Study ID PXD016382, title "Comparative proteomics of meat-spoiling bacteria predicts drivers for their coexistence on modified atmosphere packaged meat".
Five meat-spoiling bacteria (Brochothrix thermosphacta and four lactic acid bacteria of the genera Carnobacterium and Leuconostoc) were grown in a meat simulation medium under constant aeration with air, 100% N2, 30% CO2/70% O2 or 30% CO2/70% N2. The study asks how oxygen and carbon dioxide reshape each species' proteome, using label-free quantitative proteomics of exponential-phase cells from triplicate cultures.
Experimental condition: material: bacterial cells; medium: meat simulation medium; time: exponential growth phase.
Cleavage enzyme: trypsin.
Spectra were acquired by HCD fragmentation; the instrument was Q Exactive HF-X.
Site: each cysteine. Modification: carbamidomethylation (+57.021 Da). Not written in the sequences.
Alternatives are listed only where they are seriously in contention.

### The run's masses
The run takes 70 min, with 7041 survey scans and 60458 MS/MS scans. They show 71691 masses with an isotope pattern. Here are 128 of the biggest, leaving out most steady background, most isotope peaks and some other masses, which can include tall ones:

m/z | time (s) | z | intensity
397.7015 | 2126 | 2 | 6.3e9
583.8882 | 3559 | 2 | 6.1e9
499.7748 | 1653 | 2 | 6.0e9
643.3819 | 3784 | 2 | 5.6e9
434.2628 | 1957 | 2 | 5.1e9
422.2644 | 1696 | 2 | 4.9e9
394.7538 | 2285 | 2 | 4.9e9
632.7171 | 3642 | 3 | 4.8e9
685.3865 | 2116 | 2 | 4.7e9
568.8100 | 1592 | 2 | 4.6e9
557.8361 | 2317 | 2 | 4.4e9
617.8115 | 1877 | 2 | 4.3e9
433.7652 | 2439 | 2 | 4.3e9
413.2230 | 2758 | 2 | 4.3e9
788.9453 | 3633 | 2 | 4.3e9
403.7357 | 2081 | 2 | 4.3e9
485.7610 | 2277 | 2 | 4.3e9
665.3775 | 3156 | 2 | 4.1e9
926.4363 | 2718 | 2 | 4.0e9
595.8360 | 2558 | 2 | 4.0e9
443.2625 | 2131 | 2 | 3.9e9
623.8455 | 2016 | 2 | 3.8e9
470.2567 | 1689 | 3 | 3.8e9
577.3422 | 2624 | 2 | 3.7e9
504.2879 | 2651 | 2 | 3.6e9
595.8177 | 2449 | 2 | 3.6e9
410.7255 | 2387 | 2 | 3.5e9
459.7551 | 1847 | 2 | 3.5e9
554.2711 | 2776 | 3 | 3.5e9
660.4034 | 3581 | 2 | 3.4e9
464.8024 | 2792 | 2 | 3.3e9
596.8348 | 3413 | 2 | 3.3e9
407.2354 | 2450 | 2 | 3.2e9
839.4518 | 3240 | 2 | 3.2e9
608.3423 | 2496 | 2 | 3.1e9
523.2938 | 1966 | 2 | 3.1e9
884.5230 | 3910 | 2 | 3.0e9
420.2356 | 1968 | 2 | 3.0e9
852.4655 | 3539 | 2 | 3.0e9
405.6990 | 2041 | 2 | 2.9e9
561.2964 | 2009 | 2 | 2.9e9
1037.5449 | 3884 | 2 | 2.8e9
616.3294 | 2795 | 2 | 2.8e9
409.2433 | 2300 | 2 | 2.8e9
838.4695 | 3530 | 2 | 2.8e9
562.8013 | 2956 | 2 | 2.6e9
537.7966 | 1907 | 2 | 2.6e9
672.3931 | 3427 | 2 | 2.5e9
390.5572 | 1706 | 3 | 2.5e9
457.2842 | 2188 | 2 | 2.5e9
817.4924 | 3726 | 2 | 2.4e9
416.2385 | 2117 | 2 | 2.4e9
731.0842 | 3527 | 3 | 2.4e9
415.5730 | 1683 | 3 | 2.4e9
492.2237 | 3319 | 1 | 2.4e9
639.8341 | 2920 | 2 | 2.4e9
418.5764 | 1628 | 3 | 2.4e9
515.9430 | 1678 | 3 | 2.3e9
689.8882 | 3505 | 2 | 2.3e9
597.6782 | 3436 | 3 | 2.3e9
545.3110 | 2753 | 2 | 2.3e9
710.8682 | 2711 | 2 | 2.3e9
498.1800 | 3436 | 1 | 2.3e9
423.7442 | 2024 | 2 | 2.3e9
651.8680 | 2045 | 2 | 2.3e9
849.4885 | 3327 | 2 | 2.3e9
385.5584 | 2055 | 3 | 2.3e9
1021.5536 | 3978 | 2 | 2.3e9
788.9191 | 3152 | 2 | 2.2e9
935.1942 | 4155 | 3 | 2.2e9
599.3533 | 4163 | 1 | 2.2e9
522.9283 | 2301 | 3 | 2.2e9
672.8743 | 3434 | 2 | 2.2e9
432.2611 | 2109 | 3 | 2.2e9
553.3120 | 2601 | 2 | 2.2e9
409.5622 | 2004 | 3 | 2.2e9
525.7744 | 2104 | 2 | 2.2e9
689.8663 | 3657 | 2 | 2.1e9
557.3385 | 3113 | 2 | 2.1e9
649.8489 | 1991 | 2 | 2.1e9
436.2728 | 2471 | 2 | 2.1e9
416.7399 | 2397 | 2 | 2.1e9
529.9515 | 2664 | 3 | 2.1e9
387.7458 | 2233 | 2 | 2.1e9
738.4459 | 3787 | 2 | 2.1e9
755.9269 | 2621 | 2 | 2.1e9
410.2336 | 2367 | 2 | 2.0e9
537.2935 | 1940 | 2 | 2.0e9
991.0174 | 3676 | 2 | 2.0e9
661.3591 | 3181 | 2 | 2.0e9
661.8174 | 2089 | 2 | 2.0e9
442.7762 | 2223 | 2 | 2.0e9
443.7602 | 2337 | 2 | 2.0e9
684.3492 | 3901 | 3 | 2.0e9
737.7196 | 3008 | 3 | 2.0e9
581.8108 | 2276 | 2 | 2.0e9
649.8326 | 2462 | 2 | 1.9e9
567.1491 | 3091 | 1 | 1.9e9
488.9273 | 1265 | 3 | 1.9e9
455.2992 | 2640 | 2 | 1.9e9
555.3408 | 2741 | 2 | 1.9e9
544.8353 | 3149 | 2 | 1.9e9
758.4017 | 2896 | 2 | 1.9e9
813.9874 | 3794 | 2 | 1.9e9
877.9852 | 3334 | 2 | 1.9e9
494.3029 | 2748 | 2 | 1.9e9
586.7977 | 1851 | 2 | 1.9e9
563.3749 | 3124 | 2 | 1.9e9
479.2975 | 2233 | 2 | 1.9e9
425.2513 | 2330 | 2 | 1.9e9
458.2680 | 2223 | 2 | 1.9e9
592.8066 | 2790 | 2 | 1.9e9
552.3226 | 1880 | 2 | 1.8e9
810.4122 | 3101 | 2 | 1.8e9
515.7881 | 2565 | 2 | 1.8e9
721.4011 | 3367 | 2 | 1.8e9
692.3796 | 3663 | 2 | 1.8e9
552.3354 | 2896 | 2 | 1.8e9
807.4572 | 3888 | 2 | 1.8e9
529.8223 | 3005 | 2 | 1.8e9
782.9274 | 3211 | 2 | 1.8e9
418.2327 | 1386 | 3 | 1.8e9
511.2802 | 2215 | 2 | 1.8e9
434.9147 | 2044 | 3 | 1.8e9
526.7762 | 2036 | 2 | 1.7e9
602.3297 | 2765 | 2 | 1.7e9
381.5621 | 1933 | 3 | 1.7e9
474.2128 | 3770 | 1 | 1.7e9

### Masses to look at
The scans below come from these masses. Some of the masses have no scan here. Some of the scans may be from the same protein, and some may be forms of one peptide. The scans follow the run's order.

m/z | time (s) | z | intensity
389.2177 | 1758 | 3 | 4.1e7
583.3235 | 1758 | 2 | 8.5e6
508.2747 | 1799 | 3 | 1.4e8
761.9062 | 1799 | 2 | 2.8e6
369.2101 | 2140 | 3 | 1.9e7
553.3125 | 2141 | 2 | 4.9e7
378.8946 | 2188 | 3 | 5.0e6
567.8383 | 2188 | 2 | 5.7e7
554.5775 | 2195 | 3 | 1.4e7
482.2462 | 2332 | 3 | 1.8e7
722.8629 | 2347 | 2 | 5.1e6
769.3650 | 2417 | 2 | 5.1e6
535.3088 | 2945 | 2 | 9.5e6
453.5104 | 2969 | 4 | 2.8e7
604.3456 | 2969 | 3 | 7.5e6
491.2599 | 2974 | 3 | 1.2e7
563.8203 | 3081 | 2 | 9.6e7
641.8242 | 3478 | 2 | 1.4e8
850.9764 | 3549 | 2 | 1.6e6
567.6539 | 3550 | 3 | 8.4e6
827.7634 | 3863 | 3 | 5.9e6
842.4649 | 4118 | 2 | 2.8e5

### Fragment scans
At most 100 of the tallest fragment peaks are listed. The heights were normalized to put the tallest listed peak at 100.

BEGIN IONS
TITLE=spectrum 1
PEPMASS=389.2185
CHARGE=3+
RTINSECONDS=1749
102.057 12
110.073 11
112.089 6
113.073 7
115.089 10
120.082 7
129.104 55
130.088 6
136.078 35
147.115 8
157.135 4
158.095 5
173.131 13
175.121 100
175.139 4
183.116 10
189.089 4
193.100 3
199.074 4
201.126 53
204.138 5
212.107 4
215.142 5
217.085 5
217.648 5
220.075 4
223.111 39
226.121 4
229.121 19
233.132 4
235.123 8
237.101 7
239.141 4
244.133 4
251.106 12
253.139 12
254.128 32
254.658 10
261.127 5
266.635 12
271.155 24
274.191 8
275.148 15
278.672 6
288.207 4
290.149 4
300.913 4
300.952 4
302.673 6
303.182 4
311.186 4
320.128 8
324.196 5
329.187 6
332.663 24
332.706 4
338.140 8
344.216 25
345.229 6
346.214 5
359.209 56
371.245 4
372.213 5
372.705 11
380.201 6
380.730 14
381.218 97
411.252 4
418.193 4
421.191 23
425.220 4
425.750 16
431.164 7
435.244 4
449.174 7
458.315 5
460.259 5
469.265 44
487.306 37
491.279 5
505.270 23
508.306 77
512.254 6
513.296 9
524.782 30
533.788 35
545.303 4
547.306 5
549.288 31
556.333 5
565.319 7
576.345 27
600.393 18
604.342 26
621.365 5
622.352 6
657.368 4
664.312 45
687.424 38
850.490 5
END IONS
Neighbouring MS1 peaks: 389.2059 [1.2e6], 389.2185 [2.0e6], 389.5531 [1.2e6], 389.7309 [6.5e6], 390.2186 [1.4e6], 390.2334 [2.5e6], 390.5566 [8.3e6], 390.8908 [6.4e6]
Interpreted peaks:
* 175.121 = y1 +R
* 359.209 = y3 +PS
* 487.306 = y4 +K
* 600.393 = y5 +I
* 687.424 = y6 +S
* 344.216 = y6++
* 850.490 = y7 +Y
* 425.750 = y7++
* 469.265 = y8++ +S
* 533.788 = y9++ +E
* 229.121 = b2 +VE
* 158.095 = y1-NH3
* 460.259 = y8-H2O++
* 524.782 = y9-H2O++
* 201.126 = a2
* 320.128 = internal SYS-H2O
* 338.140 = internal SYS
* 102.057 = imm(E)
* 112.089 = imm(R-NH3)
* 136.078 = imm(Y)
Ranking: {"VESYSIKPSR": "99%"}

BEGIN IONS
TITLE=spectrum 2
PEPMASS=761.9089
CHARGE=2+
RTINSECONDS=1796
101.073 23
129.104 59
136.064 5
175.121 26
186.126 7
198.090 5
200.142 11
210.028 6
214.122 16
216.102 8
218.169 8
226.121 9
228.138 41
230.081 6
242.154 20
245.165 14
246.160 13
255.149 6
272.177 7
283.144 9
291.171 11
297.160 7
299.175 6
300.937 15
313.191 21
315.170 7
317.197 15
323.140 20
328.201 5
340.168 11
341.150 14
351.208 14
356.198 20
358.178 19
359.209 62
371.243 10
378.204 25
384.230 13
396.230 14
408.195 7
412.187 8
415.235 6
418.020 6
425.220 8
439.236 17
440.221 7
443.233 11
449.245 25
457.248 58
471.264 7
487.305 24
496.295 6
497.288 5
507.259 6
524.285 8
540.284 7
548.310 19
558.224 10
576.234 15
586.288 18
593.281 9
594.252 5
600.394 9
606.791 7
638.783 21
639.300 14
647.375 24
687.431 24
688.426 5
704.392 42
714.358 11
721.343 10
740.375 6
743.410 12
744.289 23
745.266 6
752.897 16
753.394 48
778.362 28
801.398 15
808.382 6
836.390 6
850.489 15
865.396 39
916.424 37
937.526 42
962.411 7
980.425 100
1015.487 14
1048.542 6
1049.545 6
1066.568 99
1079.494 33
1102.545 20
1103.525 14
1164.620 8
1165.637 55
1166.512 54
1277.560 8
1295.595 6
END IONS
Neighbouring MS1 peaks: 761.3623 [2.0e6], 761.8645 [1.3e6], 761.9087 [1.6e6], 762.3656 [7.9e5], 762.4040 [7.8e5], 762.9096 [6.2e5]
Relative to scan 1, this peptide measures about 357.17 Da heavier. The peaks in common include that scan's y1, y3, y4, y5, y6 and y7. Moved by the same mass: that scan's b2 to 586.288 (b5 here).
Interpreted peaks:
* 175.121 = y1 +R
* 359.209 = y3 +PS
* 487.305 = y4 +K
* 600.394 = y5 +I
* 687.431 = y6 +S
* 850.489 = y7 +Y
* 937.526 = y8 +S
* 1066.568 = y9 +E
* 1165.637 = y10 +V
* 647.375 = y11++ +K
* 704.392 = y12++ +N
* 230.081 = b2 +DN
* 358.178 = b3 +K
* 457.248 = b4 +V
* 586.288 = b5 +E
* 836.390 = b7 +SY
* 1049.545 = y9-NH3
* 340.168 = b3-H2O
* 341.150 = b3-NH3
* 439.236 = b4-H2O
* 440.221 = b4-NH3
* 752.897 = precursor-H2O++
* 753.394 = precursor-NH3++
* 313.191 = internal KPS
* 471.264 = internal NKVE
Ranking: {"DNKVESYSIKPSR": "99%"}
Probably co-isolated: GGIQSVDSGQM(ox)EAAR (2+, m/z 761.36): b3 228.138, y2 246.160, y3 317.197, b4 356.198, b5 443.233, y5 593.281, y6 721.343, y7 778.362, y8 865.396, y9 980.425, y10 1079.494

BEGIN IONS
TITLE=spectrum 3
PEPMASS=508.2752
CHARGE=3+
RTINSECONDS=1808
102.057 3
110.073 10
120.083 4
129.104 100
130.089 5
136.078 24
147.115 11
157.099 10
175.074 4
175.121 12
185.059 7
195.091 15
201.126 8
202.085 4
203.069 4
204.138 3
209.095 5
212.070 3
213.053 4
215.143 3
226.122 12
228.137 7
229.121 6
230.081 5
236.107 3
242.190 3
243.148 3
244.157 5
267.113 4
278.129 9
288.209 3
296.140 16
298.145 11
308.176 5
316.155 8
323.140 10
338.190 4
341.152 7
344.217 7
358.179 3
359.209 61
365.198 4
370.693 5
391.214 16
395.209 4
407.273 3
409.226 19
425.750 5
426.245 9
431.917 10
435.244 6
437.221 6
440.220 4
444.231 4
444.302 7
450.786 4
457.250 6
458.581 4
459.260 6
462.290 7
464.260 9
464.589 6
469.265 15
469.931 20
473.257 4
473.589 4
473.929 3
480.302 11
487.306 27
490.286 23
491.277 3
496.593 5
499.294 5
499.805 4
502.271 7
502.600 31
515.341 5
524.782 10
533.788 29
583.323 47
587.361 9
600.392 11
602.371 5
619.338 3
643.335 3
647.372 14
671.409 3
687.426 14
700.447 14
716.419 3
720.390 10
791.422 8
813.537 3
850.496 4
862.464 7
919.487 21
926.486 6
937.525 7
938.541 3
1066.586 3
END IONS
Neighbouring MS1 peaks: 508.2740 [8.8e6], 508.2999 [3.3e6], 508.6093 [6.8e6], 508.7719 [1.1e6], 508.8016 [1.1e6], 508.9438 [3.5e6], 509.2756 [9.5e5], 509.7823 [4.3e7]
The same neutral mass as scan 2, at another charge and at about the same time. Shared peaks include that scan's y1, y3, y4, y5, y6, y7, y8 and y11++.
Interpreted peaks:
* 175.121 = y1 +R
* 359.209 = y3 +PS
* 487.306 = y4 +K
* 244.157 = y4++
* 600.392 = y5 +I
* 687.426 = y6 +S
* 344.217 = y6++
* 850.496 = y7 +Y
* 425.750 = y7++
* 937.525 = y8 +S
* 469.265 = y8++
* 533.788 = y9++ +E
* 583.323 = y10++ +V
* 647.372 = y11++ +K
* 431.917 = y11+++
* 469.931 = y12+++ +N
* 230.081 = b2 +DN
* 358.179 = b3 +K
* 457.250 = b4 +V
* 524.782 = y9-H2O++
* 212.070 = b2-H2O
* 213.053 = b2-NH3
* 341.152 = b3-NH3
* 440.220 = b4-NH3
* 202.085 = a2
* 502.271 = precursor-H2O+++
* 502.600 = precursor-NH3+++
* 298.145 = internal VES-H2O
* 316.155 = internal VES
* 102.057 = imm(E)
* 136.078 = imm(Y)
Ranking: {"DNKVESYSIKPSR": "99%"}

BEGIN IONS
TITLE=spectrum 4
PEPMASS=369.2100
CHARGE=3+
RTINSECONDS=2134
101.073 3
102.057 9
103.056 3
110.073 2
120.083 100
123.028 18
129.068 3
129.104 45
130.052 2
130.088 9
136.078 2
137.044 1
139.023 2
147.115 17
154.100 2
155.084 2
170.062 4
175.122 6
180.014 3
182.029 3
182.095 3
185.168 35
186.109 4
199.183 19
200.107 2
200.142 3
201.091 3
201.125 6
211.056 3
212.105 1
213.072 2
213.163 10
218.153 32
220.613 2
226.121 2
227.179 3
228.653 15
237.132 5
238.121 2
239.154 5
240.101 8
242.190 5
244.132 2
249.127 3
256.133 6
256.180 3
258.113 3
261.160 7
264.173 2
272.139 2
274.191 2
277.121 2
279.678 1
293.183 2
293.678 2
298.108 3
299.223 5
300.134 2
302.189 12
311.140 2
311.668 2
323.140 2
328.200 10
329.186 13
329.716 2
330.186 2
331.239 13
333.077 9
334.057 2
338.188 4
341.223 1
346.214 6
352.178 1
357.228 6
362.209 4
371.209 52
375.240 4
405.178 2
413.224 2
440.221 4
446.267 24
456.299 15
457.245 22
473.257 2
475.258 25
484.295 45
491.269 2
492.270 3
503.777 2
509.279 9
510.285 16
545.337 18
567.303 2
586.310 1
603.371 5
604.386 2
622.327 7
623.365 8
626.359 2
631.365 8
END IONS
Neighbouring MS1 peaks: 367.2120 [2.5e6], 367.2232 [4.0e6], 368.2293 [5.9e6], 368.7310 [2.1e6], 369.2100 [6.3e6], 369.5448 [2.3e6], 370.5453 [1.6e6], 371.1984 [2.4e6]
Interpreted peaks:
* 147.115 = y1 +K
* 218.153 = y2 +A
* 346.214 = y3 +Q
* 475.258 = y4 +E
* 622.327 = y5 +F
* 311.668 = y5++
* 503.777 = y8++ +RDL
* 256.180 = b2 +VR
* 371.209 = b3 +D
* 186.109 = b3++
* 484.295 = b4 +L
* 631.365 = b5 +F
* 129.104 = y1-H2O
* 130.088 = y1-NH3
* 200.142 = y2-H2O
* 201.125 = y2-NH3
* 328.200 = y3-H2O
* 329.186 = y3-NH3
* 457.245 = y4-H2O
* 239.154 = b2-NH3
* 456.299 = a4
* 603.371 = a5
* 200.107 = internal QA
* 240.101 = internal EQ-H2O
* 249.127 = internal FE-CO
* 258.113 = internal EQ
* 272.139 = internal RD
* 277.121 = internal FE
* 101.073 = imm(Q)
* 102.057 = imm(E)
* 120.083 = imm(F)
Ranking: {"VRDLFEQAK": "99%"}

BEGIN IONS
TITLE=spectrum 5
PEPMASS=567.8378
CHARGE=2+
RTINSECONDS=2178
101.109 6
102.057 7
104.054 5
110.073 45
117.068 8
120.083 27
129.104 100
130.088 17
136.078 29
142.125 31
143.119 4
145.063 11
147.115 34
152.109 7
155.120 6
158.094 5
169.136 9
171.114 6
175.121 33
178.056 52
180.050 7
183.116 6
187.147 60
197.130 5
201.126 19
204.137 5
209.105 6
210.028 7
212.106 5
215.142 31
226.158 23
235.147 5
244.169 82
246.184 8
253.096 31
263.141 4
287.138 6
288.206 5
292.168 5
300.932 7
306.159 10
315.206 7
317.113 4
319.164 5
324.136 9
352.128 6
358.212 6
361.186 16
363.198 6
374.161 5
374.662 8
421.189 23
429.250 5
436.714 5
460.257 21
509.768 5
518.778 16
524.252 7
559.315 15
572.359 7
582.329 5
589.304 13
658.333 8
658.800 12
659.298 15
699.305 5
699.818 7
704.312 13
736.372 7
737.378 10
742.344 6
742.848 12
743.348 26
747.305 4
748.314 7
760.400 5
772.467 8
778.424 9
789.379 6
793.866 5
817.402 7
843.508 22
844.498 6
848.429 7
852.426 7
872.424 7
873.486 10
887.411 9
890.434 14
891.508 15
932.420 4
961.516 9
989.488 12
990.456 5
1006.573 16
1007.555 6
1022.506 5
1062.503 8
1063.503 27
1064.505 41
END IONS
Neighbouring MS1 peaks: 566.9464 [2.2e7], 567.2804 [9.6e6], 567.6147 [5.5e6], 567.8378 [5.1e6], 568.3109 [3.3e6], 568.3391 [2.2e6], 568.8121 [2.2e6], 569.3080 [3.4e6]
Interpreted peaks:
* 147.115 = y1 +K
* 244.169 = y2 +P
* 772.467 = y8
* 843.508 = y9 +A
* 1006.573 = y10 +Y
* 292.168 = b2 +KY
* 778.424 = b8
* 891.508 = b9 +I
* 129.104 = y1-H2O
* 130.088 = y1-NH3
* 226.158 = y2-H2O
* 873.486 = b9-H2O
* 101.109 = a1
* 136.078 = imm(Y)
Ranking: {"KYASLGASIPK": "99%"}

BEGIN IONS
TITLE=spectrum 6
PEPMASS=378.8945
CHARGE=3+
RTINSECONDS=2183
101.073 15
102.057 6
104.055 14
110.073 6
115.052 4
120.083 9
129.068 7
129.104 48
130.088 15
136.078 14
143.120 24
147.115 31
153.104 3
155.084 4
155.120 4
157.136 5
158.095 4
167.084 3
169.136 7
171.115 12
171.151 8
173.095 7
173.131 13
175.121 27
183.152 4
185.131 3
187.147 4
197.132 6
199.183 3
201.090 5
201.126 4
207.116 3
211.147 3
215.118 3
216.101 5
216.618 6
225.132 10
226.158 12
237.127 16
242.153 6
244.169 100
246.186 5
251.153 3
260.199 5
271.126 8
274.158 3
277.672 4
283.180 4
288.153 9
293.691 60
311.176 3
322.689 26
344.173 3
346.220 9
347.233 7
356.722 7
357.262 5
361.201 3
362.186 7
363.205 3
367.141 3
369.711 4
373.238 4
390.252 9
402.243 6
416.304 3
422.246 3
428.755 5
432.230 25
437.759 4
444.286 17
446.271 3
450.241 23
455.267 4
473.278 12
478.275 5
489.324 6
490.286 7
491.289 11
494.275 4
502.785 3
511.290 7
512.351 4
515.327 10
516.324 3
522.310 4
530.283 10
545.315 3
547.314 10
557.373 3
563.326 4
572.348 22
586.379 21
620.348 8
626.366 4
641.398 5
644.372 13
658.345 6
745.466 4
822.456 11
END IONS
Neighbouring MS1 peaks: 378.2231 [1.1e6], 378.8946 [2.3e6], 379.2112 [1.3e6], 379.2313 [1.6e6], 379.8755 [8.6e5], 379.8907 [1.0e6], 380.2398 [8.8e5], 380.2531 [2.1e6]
Interpreted peaks:
* 147.115 = y1 +K
* 244.169 = y2 +P
* 444.286 = y4 +SI
* 515.327 = y5 +A
* 572.348 = y6 +G
* 363.205 = b3 +KYA
* 450.241 = b4 +S
* 563.326 = b5 +L
* 620.348 = b6 +G
* 129.104 = y1-H2O
* 130.088 = y1-NH3
* 226.158 = y2-H2O
* 277.672 = y6-H2O++
* 274.158 = b2-H2O
* 432.230 = b4-H2O
* 216.618 = b4-H2O++
* 545.315 = b5-H2O
* 422.246 = a4
* 216.101 = internal GAS
* 242.153 = internal LGA
* 136.078 = imm(Y)
Ranking: {"KYASLGASIPK": "99%"}

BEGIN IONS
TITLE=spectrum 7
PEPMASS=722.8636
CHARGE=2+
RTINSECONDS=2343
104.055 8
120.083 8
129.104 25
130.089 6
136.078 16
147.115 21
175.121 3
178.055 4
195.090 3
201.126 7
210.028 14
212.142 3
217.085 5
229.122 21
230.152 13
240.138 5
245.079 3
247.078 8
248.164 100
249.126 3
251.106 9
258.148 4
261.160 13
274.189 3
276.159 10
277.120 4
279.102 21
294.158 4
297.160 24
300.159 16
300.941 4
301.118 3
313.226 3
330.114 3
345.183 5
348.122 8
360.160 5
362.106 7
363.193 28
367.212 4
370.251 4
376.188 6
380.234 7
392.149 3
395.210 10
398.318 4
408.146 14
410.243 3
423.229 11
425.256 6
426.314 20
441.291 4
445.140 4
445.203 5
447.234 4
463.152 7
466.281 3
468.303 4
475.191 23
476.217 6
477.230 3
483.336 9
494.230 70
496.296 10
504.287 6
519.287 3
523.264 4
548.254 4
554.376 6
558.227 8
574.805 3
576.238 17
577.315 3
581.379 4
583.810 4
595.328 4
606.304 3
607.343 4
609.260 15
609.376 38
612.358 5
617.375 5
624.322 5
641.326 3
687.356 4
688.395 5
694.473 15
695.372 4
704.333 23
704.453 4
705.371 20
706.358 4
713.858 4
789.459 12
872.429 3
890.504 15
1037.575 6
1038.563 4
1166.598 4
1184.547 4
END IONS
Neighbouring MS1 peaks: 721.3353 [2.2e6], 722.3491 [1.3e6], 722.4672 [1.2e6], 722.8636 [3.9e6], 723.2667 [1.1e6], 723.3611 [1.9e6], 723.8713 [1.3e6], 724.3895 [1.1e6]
Interpreted peaks:
* 147.115 = y1 +K
* 261.160 = y2 +N
* 376.188 = y3 +D
* 504.287 = y4 +K
* 617.375 = y5 +L
* 688.395 = y6 +A
* 789.459 = y7 +T
* 890.504 = y8 +T
* 1037.575 = y9 +F
* 519.287 = y9++
* 1166.598 = y10 +E
* 583.810 = y10++
* 641.326 = y11++ +D
* 279.102 = b2 +YD
* 408.146 = b3 +E
* 1184.547 = b10
* 129.104 = y1-H2O
* 130.089 = y1-NH3
* 574.805 = y10-H2O++
* 251.106 = a2
* 713.858 = precursor-H2O++
* 120.083 = imm(F)
* 136.078 = imm(Y)
Ranking: {"YDEFTTALKDNK": "99%"}

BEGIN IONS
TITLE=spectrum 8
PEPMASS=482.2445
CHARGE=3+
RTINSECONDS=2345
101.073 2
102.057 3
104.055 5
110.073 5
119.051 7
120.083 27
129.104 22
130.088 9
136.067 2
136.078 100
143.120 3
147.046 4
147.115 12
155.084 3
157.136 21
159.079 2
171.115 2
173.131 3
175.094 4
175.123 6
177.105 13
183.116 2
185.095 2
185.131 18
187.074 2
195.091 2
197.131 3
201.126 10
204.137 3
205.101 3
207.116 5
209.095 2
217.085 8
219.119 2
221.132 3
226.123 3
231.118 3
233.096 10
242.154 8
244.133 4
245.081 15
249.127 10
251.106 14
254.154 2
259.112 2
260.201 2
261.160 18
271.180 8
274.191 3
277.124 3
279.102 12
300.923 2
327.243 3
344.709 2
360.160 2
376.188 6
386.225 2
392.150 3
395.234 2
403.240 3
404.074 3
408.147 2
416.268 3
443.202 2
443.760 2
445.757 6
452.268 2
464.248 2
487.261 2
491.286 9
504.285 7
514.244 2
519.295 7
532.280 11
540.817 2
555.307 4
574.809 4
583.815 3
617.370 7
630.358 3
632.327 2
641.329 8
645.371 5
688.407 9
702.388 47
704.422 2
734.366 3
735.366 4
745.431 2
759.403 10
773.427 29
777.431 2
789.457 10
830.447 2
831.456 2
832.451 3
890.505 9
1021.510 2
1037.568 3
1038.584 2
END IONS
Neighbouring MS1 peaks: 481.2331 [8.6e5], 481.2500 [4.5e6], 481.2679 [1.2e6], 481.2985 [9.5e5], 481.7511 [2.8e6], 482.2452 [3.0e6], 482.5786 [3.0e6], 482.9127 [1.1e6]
Same neutral mass as scan 7, in a different charge state and at about the same time. Recurring here: scan 7's y5, y6, y7, y8, y9, y9++, y10++ and y11++.
Interpreted peaks:
* 147.115 = y1 +K
* 261.160 = y2 +N
* 376.188 = y3 +D
* 504.285 = y4 +K
* 617.370 = y5 +L
* 688.407 = y6 +A
* 344.709 = y6++
* 789.457 = y7 +T
* 395.234 = y7++
* 890.505 = y8 +T
* 445.757 = y8++
* 1037.568 = y9 +F
* 519.295 = y9++
* 583.815 = y10++ +E
* 641.329 = y11++ +D
* 279.102 = b2 +YD
* 408.147 = b3 +E
* 129.104 = y1-H2O
* 130.088 = y1-NH3
* 244.133 = y2-NH3
* 487.261 = y4-NH3
* 386.225 = y7-H2O++
* 574.809 = y10-H2O++
* 632.327 = y11-H2O++
* 251.106 = a2
* 157.136 = internal AL-CO
* 185.131 = internal AL
* 217.085 = internal DE-CO
* 221.132 = internal FT-CO
* 231.118 = internal FT-H2O
* 245.081 = internal DE
* 249.127 = internal FT
* 259.112 = internal EF-H2O
* 277.124 = internal EF
* 392.150 = internal DEF
* 102.057 = imm(E)
* 120.083 = imm(F)
* 136.078 = imm(Y)
Ranking: {"YDEFTTALKDNK": "99%"}

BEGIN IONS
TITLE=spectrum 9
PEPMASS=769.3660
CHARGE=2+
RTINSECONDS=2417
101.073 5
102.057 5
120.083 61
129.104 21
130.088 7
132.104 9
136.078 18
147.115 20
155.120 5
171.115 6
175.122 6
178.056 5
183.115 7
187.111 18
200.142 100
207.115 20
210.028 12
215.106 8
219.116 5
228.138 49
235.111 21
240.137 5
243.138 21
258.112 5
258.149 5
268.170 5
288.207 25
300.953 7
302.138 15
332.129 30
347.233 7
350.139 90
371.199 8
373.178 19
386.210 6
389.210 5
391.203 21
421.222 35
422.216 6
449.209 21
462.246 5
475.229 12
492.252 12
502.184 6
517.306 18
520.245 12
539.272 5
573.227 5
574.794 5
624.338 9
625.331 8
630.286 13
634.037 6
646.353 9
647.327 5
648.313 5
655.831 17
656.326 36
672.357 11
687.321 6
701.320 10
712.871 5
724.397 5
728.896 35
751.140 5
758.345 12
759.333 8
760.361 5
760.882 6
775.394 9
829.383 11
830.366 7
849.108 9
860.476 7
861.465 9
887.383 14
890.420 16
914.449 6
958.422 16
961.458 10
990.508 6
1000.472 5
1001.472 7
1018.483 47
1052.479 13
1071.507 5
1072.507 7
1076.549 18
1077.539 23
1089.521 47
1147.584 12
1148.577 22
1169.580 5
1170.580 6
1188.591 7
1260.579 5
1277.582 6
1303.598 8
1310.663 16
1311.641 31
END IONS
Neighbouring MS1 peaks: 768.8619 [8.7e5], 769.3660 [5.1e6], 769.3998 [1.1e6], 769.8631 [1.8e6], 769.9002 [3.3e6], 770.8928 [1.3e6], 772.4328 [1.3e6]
Interpreted peaks:
* 132.104 = y1 +L
* 389.210 = y3 +QE
* 517.306 = y4 +K
* 646.353 = y5 +E
* 775.394 = y6 +E
* 890.420 = y7 +D
* 961.458 = y8 +A
* 1018.483 = y9 +G
* 1089.521 = y10 +A
* 1188.591 = y11 +V
* 235.111 = b2 +FS
* 350.139 = b3 +D
* 449.209 = b4 +V
* 520.245 = b5 +A
* 648.313 = b7 +GA
* 1277.582 = b12
* 243.138 = y2-H2O
* 371.199 = y3-H2O
* 1000.472 = y9-H2O
* 1071.507 = y10-H2O
* 1170.580 = y11-H2O
* 687.321 = y13-NH3++
* 332.129 = b3-H2O
* 207.115 = a2
* 492.252 = a5
* 760.361 = precursor-H2O++
* 228.138 = internal VAG
* 302.138 = internal SDV
* 373.178 = internal SDVA
* 386.210 = internal EKQ
* 101.073 = imm(Q)
* 102.057 = imm(E)
* 120.083 = imm(F)
Ranking: {"FSDVAGADEEKQEL": "99%"}

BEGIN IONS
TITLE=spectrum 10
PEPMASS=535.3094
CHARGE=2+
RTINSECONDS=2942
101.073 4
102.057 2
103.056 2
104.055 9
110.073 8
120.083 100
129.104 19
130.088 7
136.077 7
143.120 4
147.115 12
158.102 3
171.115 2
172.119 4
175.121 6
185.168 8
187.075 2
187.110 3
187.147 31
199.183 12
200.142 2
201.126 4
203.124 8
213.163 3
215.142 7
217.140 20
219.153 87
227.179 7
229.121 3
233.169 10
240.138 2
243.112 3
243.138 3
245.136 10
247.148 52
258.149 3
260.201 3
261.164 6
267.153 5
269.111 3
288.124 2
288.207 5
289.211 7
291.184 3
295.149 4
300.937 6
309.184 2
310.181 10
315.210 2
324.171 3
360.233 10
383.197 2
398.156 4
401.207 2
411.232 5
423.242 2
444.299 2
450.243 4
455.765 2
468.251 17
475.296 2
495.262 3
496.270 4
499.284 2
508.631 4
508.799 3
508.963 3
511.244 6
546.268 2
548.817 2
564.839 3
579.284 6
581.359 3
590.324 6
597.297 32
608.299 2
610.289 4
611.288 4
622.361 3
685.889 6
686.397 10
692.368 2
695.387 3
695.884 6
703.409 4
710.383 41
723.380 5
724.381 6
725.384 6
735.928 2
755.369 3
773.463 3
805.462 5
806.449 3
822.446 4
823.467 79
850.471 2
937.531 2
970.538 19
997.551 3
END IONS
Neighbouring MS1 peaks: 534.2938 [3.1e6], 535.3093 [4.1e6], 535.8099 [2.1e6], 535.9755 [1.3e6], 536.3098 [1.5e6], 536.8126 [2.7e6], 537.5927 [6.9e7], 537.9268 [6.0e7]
Interpreted peaks:
* 147.115 = y1 +K
* 310.181 = y2 +Y
* 411.232 = y3 +T
* 468.251 = y4 +G
* 597.297 = y5 +E
* 710.383 = y6 +I
* 823.467 = y7 +L
* 970.538 = y8 +F
* 247.148 = b2 +VF
* 360.233 = b3 +L
* 129.104 = y1-H2O
* 130.088 = y1-NH3
* 450.243 = y4-H2O
* 579.284 = y5-H2O
* 692.368 = y6-H2O
* 805.462 = y7-H2O
* 806.449 = y7-NH3
* 219.153 = a2
* 187.075 = internal EG
* 199.183 = internal LI-CO
* 215.142 = internal IE-CO
* 227.179 = internal LI
* 233.169 = internal FL-CO
* 243.138 = internal IE
* 261.164 = internal FL
* 288.124 = internal EGT
* 401.207 = internal IEGT
* 102.057 = imm(E)
* 120.083 = imm(F)
* 136.077 = imm(Y)
Ranking: {"VFLIEGTYK": "99%"}

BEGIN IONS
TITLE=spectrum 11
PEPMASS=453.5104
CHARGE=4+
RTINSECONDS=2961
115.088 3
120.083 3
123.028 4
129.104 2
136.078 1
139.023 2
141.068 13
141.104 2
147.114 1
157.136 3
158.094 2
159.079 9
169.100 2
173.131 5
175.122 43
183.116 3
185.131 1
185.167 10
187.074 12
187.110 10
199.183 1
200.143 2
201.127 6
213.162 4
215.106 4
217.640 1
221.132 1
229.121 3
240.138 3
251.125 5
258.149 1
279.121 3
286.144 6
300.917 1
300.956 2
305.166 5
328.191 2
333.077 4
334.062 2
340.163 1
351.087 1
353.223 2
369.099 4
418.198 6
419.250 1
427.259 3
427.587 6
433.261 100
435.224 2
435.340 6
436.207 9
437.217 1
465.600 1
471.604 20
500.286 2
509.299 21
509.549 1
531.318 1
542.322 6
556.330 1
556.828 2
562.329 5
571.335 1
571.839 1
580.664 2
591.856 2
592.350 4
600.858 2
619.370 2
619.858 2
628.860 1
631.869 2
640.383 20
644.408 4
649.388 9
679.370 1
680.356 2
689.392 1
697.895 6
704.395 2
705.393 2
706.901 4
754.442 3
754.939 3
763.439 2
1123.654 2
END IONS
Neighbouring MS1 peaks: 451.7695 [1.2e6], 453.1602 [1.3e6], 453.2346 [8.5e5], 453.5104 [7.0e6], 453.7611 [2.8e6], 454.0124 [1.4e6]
Interpreted peaks:
* 175.122 = y1 +R
* 437.217 = y3 +FD
* 600.858 = y10++
* 649.388 = y11++ +P
* 433.261 = y11+++
* 706.901 = y12++ +D
* 471.604 = y12+++
* 763.439 = y13++ +L
* 509.299 = y13+++
* 542.322 = y14+++ +V
* 580.664 = y15+++ +D
* 187.074 = b2 +AD
* 286.144 = b3 +V
* 158.094 = y1-NH3
* 500.286 = y8-NH3++
* 556.330 = y9-H2O++
* 556.828 = y9-NH3++
* 591.856 = y10-H2O++
* 592.350 = y10-NH3++
* 640.383 = y11-H2O++
* 697.895 = y12-H2O++
* 754.442 = y13-H2O++
* 754.939 = y13-NH3++
* 159.079 = a2
* 258.149 = a3
* 141.104 = internal PA-CO
* 157.136 = internal AL-CO
* 169.100 = internal PA
* 185.131 = internal AL
* 185.167 = internal VL-CO
* 187.110 = internal DV-CO
* 201.127 = internal LD-CO
* 213.162 = internal VL
* 215.106 = internal DV
* 229.121 = internal LD
* 328.191 = internal DVL
* 120.083 = imm(F)
Ranking: {"ADVLDPALLRPGRFDR": "99%"}

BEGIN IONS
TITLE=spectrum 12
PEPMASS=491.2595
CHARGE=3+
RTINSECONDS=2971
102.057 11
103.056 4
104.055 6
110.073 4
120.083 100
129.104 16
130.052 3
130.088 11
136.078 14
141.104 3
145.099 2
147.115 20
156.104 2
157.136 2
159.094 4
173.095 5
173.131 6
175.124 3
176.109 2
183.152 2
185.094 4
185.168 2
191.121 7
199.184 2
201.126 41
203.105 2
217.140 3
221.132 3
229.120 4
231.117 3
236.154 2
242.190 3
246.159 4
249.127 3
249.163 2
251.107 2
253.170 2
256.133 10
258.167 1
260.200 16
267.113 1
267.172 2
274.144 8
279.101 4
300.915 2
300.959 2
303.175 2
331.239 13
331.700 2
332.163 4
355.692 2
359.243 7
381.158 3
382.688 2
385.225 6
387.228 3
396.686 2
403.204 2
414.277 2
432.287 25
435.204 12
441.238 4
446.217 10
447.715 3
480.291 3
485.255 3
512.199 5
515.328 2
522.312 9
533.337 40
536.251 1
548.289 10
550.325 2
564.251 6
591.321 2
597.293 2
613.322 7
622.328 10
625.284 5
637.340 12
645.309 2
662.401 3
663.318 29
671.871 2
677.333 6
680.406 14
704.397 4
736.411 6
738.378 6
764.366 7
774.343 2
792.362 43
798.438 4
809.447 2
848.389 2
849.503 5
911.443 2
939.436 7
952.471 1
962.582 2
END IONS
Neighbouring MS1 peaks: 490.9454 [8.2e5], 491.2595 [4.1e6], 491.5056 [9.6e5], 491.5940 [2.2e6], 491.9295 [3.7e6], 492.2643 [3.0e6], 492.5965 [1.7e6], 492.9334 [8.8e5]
Interpreted peaks:
* 147.115 = y1 +K
* 260.200 = y2 +L
* 331.239 = y3 +A
* 432.287 = y4 +T
* 533.337 = y5 +T
* 267.172 = y5++
* 680.406 = y6 +F
* 809.447 = y7 +E
* 622.328 = y10++ +RYD
* 229.120 = b2 +DI
* 385.225 = b3 +R
* 548.289 = b4 +Y
* 663.318 = b5 +D
* 332.163 = b5++
* 792.362 = b6 +E
* 396.686 = b6++
* 939.436 = b7 +F
* 129.104 = y1-H2O
* 130.088 = y1-NH3
* 242.190 = y2-H2O
* 414.277 = y4-H2O
* 515.328 = y5-H2O
* 258.167 = y5-H2O++
* 662.401 = y6-H2O
* 331.700 = y6-H2O++
* 613.322 = y10-H2O++
* 645.309 = b5-H2O
* 201.126 = a2
* 764.366 = a6
* 911.443 = a7
* 485.255 = precursor-H2O+++
* 145.099 = internal TA-CO
* 173.095 = internal TA
* 185.094 = internal TT-H2O
* 203.105 = internal TT
* 221.132 = internal FT-CO
* 231.117 = internal FT-H2O
* 249.127 = internal FT
* 251.107 = internal YD-CO
* 256.133 = internal TTA-H2O
* 274.144 = internal TTA
* 279.101 = internal YD
* 387.228 = internal TTAL
* 435.204 = internal RYD
* 564.251 = internal RYDE
* 102.057 = imm(E)
* 120.083 = imm(F)
* 136.078 = imm(Y)
Ranking: {"DIRYDEFTTALK": "99%"}
Probably co-isolated: MNEHILVDYIAR (3+, m/z 491.93): y2 246.159, y3 359.243, b4 512.199, y4 522.312, b5 625.284, y5 637.340, y6 736.411, b8 952.471, y8 962.582

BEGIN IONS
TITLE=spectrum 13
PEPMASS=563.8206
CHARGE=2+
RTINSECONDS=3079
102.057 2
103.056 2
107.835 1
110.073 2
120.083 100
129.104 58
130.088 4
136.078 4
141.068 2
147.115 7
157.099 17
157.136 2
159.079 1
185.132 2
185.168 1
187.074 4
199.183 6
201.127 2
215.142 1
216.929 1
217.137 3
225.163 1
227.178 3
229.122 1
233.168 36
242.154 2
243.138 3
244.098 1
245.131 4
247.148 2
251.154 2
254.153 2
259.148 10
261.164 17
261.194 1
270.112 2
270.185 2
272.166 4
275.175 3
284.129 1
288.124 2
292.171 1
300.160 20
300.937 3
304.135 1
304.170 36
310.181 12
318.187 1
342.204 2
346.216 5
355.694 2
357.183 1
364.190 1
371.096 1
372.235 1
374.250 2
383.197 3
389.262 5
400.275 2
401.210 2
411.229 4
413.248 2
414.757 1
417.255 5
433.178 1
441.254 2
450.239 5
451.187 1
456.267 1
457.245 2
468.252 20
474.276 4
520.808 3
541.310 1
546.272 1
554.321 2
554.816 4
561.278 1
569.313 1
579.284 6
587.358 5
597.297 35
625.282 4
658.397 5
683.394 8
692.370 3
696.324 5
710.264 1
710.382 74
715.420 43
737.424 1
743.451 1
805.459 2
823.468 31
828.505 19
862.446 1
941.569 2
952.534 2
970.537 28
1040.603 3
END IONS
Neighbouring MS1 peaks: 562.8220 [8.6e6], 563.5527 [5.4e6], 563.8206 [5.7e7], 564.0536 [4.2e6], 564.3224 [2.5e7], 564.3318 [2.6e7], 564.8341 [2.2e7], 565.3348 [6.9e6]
Against scan 10, this peptide measures about 57.02 Da heavier. The peaks in common include that scan's y1, y2, y3, y4, y5, y6, y7 and y8. Moved by the same mass: scan 10's b2 to 304.170 (b3 here), b3 to 417.255 (b4 here).
Interpreted peaks:
* 147.115 = y1 +K
* 310.181 = y2 +Y
* 411.229 = y3 +T
* 468.252 = y4 +G
* 597.297 = y5 +E
* 710.382 = y6 +I
* 355.694 = y6++
* 823.468 = y7 +L
* 970.537 = y8 +F
* 157.099 = b2 +GV
* 304.170 = b3 +F
* 417.255 = b4 +L
* 130.088 = y1-NH3
* 292.171 = y2-H2O
* 450.239 = y4-H2O
* 579.284 = y5-H2O
* 692.370 = y6-H2O
* 805.459 = y7-H2O
* 952.534 = y8-H2O
* 129.104 = a2
* 389.262 = a4
* 554.816 = precursor-H2O++
* 141.068 = internal GT-H2O
* 159.079 = internal GT
* 187.074 = internal EG
* 199.183 = internal LI-CO
* 215.142 = internal IE-CO
* 227.178 = internal LI
* 233.168 = internal FL-CO
* 243.138 = internal IE
* 247.148 = internal VF
* 261.164 = internal FL
* 270.112 = internal EGT-H2O
* 288.124 = internal EGT
* 300.160 = internal IEG
* 374.250 = internal FLI
* 401.210 = internal IEGT
* 413.248 = internal LIEG
* 451.187 = internal EGTY
* 102.057 = imm(E)
* 120.083 = imm(F)
* 136.078 = imm(Y)
Ranking: {"GVFLIEGTYK": "99%"}

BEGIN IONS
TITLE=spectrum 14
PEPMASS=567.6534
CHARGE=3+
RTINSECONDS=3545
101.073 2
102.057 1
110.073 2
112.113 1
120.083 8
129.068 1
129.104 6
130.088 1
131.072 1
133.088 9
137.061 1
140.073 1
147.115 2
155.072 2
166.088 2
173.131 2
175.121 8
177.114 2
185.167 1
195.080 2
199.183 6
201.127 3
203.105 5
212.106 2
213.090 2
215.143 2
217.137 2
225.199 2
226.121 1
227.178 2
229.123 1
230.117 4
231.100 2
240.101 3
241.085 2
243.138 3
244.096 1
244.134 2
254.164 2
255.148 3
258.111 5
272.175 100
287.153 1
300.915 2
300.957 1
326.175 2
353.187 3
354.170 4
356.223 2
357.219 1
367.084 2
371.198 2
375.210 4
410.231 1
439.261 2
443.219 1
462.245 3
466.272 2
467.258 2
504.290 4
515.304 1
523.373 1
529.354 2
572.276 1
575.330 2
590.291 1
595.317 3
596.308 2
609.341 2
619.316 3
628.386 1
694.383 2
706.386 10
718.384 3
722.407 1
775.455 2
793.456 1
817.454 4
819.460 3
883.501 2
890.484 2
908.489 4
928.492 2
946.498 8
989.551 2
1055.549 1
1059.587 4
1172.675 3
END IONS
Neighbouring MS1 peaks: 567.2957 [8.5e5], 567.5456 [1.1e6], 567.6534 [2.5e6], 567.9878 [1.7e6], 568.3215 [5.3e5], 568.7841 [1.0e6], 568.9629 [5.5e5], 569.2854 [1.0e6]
Interpreted peaks:
* 175.121 = y1 +R
* 272.175 = y2 +P
* 515.304 = y4 +KD
* 628.386 = y5 +L
* 775.455 = y6 +F
* 890.484 = y7 +D
* 989.551 = y8 +V
* 609.341 = y10++ +EV
* 258.111 = b2 +QE
* 371.198 = b3 +L
* 254.164 = y2-H2O
* 255.148 = y2-NH3
* 240.101 = b2-H2O
* 241.085 = b2-NH3
* 353.187 = b3-H2O
* 354.170 = b3-NH3
* 466.272 = b4-H2O
* 467.258 = b4-NH3
* 595.317 = b5-H2O
* 694.383 = b6-H2O
* 793.456 = b7-H2O
* 908.489 = b8-H2O
* 1055.549 = b9-H2O
* 706.386 = b12-H2O++
* 101.073 = a1
* 230.117 = a2
* 199.183 = internal LI-CO
* 201.127 = internal EV-CO
* 213.090 = internal DP
* 215.143 = internal EL-CO
* 227.178 = internal LI
* 229.123 = internal EV
* 243.138 = internal EL
* 244.134 = internal KD
* 356.223 = internal ELI
* 357.219 = internal LKD
* 443.219 = internal EVVD
* 504.290 = internal DFLK
* 102.057 = imm(E)
* 120.083 = imm(F)
Ranking: {"QELIEVVDFLKDPR": "99%"}

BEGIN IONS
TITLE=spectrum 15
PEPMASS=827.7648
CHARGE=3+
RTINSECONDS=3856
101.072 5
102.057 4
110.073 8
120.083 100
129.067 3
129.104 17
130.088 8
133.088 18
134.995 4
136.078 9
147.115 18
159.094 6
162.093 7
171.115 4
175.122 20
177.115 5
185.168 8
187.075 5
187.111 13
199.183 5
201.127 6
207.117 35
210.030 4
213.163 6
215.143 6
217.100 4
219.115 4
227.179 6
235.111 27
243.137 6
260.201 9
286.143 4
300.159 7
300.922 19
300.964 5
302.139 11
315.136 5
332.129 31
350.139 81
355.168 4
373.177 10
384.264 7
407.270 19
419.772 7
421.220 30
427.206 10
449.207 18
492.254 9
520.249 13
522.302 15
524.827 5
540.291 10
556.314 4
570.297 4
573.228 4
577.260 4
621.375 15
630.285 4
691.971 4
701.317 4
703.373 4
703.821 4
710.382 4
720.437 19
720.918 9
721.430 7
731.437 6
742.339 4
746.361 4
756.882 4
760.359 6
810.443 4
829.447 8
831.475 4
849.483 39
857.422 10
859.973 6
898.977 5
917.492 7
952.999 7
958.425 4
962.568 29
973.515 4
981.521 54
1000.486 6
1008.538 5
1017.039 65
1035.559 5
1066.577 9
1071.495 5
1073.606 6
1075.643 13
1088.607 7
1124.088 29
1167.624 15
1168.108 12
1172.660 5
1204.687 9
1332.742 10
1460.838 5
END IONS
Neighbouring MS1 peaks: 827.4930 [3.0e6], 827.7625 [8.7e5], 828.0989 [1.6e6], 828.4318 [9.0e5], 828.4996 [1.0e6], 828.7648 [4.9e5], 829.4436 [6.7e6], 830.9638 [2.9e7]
Relative to scan 9, the neutral mass is about 943.56 Da heavier. The peaks in common include that scan's b2, b3, b4 and b5. Moved by the same mass: that scan's y1 to 1075.643 (y9 here), y3 to 1332.742 (y11 here), y4 to 1460.838 (y12 here).
Interpreted peaks:
* 147.115 = y1 +K
* 260.201 = y2 +L
* 407.270 = y3 +F
* 522.302 = y4 +D
* 621.375 = y5 +V
* 720.437 = y6 +V
* 849.483 = y7 +E
* 962.568 = y8 +I
* 1075.643 = y9 +L
* 1204.687 = y10 +E
* 1332.742 = y11 +Q
* 1460.838 = y12 +K
* 859.973 = y14++ +EE
* 917.492 = y15++ +D
* 952.999 = y16++ +A
* 981.521 = y17++ +G
* 1017.039 = y18++ +A
* 1066.577 = y19++ +V
* 1124.088 = y20++ +D
* 235.111 = b2 +FS
* 350.139 = b3 +D
* 449.207 = b4 +V
* 520.249 = b5 +A
* 577.260 = b6 +G
* 703.821 = b13++
* 760.359 = b14++ +L
* 129.104 = y1-H2O
* 130.088 = y1-NH3
* 831.475 = y7-H2O
* 1008.538 = y18-NH3++
* 217.100 = b2-H2O
* 332.129 = b3-H2O
* 207.117 = a2
* 492.254 = a5
* 129.067 = internal AG
* 171.115 = internal VA
* 187.075 = internal AD
* 199.183 = internal LI-CO
* 215.143 = internal EL-CO
* 227.179 = internal LI
* 243.137 = internal EL
* 286.143 = internal DVA
* 302.139 = internal SDV
* 315.136 = internal AGAD
* 373.177 = internal SDVA
* 101.072 = imm(Q)
* 102.057 = imm(E)
* 120.083 = imm(F)
Ranking: {"FSDVAGADEEKQELIEVVDFLK": "99%"}

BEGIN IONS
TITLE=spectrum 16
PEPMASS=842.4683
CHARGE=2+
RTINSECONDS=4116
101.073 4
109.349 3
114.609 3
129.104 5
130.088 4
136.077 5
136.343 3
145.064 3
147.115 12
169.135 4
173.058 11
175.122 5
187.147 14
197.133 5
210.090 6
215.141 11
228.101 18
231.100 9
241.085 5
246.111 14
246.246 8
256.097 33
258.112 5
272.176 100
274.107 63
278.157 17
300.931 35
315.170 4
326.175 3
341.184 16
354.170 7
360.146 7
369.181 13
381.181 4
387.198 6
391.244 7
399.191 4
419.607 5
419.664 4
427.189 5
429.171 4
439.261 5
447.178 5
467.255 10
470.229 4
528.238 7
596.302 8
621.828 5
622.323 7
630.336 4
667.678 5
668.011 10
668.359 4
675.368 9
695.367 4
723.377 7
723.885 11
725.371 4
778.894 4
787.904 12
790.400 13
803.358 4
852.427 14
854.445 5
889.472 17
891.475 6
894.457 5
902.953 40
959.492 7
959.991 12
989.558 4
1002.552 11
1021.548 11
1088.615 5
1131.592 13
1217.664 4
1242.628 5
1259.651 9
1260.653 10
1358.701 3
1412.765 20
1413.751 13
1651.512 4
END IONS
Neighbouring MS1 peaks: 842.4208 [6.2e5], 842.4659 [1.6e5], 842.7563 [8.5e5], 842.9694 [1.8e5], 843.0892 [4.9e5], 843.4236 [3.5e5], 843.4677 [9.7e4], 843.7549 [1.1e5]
Relative to scan 14, this peptide measures about 17.02 Da lighter. Recurring here: that scan's y1, y2 and y8.
Interpreted peaks:
* 175.122 = y1 +R
* 272.176 = y2 +P
* 387.198 = y3 +D
* 989.558 = y8
* 1088.615 = y9 +V
* 1217.664 = y10 +E
* 241.085 = b2 +(pyro)-QE
* 354.170 = b3 +L
* 467.255 = b4 +I
* 596.302 = b5 +E
* 695.367 = b6 +V
* 1412.765 = b12
* 326.175 = a3
* 439.261 = a4
* 341.184 = internal KDP
* 101.073 = imm(Q)
Ranking: {"(pyro)-QELIEVVDFLKDPR": "99%"}

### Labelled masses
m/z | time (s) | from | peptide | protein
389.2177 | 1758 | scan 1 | VESYSIKPSR | ftsH
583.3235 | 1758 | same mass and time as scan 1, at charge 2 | VESYSIKPSR | ftsH
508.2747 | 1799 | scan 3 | DNKVESYSIKPSR | ftsH
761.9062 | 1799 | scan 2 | DNKVESYSIKPSR | ftsH
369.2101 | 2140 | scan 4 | VRDLFEQAK | ftsH
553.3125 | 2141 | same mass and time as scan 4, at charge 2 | VRDLFEQAK | ftsH
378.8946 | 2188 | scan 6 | KYASLGASIPK | ftsH
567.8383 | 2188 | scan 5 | KYASLGASIPK | ftsH
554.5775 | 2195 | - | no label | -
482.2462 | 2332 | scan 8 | YDEFTTALKDNK | ftsH
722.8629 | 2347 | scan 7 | YDEFTTALKDNK | ftsH
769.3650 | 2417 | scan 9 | FSDVAGADEEKQEL | ftsH
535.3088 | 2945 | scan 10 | VFLIEGTYK | ftsH
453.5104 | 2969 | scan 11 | ADVLDPALLRPGRFDR | ftsH
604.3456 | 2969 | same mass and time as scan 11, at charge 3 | ADVLDPALLRPGRFDR | ftsH
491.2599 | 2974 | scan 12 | DIRYDEFTTALK | ftsH
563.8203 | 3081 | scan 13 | GVFLIEGTYK | ftsH
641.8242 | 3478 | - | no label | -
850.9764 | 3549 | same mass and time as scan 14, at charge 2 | QELIEVVDFLKDPR | ftsH
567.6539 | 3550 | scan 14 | QELIEVVDFLKDPR | ftsH
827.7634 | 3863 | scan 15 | FSDVAGADEEKQELIEVVDFLK | ftsH
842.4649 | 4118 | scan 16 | (pyro)-QELIEVVDFLKDPR | ftsH

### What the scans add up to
- Scans 1, 2, 3, 4, 5, 6, 7, 8, 9, 10, 11, 12, 13, 14, 15 and 16: 12 peptides of ATP-dependent zinc metalloprotease FtsH (ftsH, A0A1D2KGM4). These scans cover residues 34-68, 171-206, 253-261 and 320-335 of its 676 residues.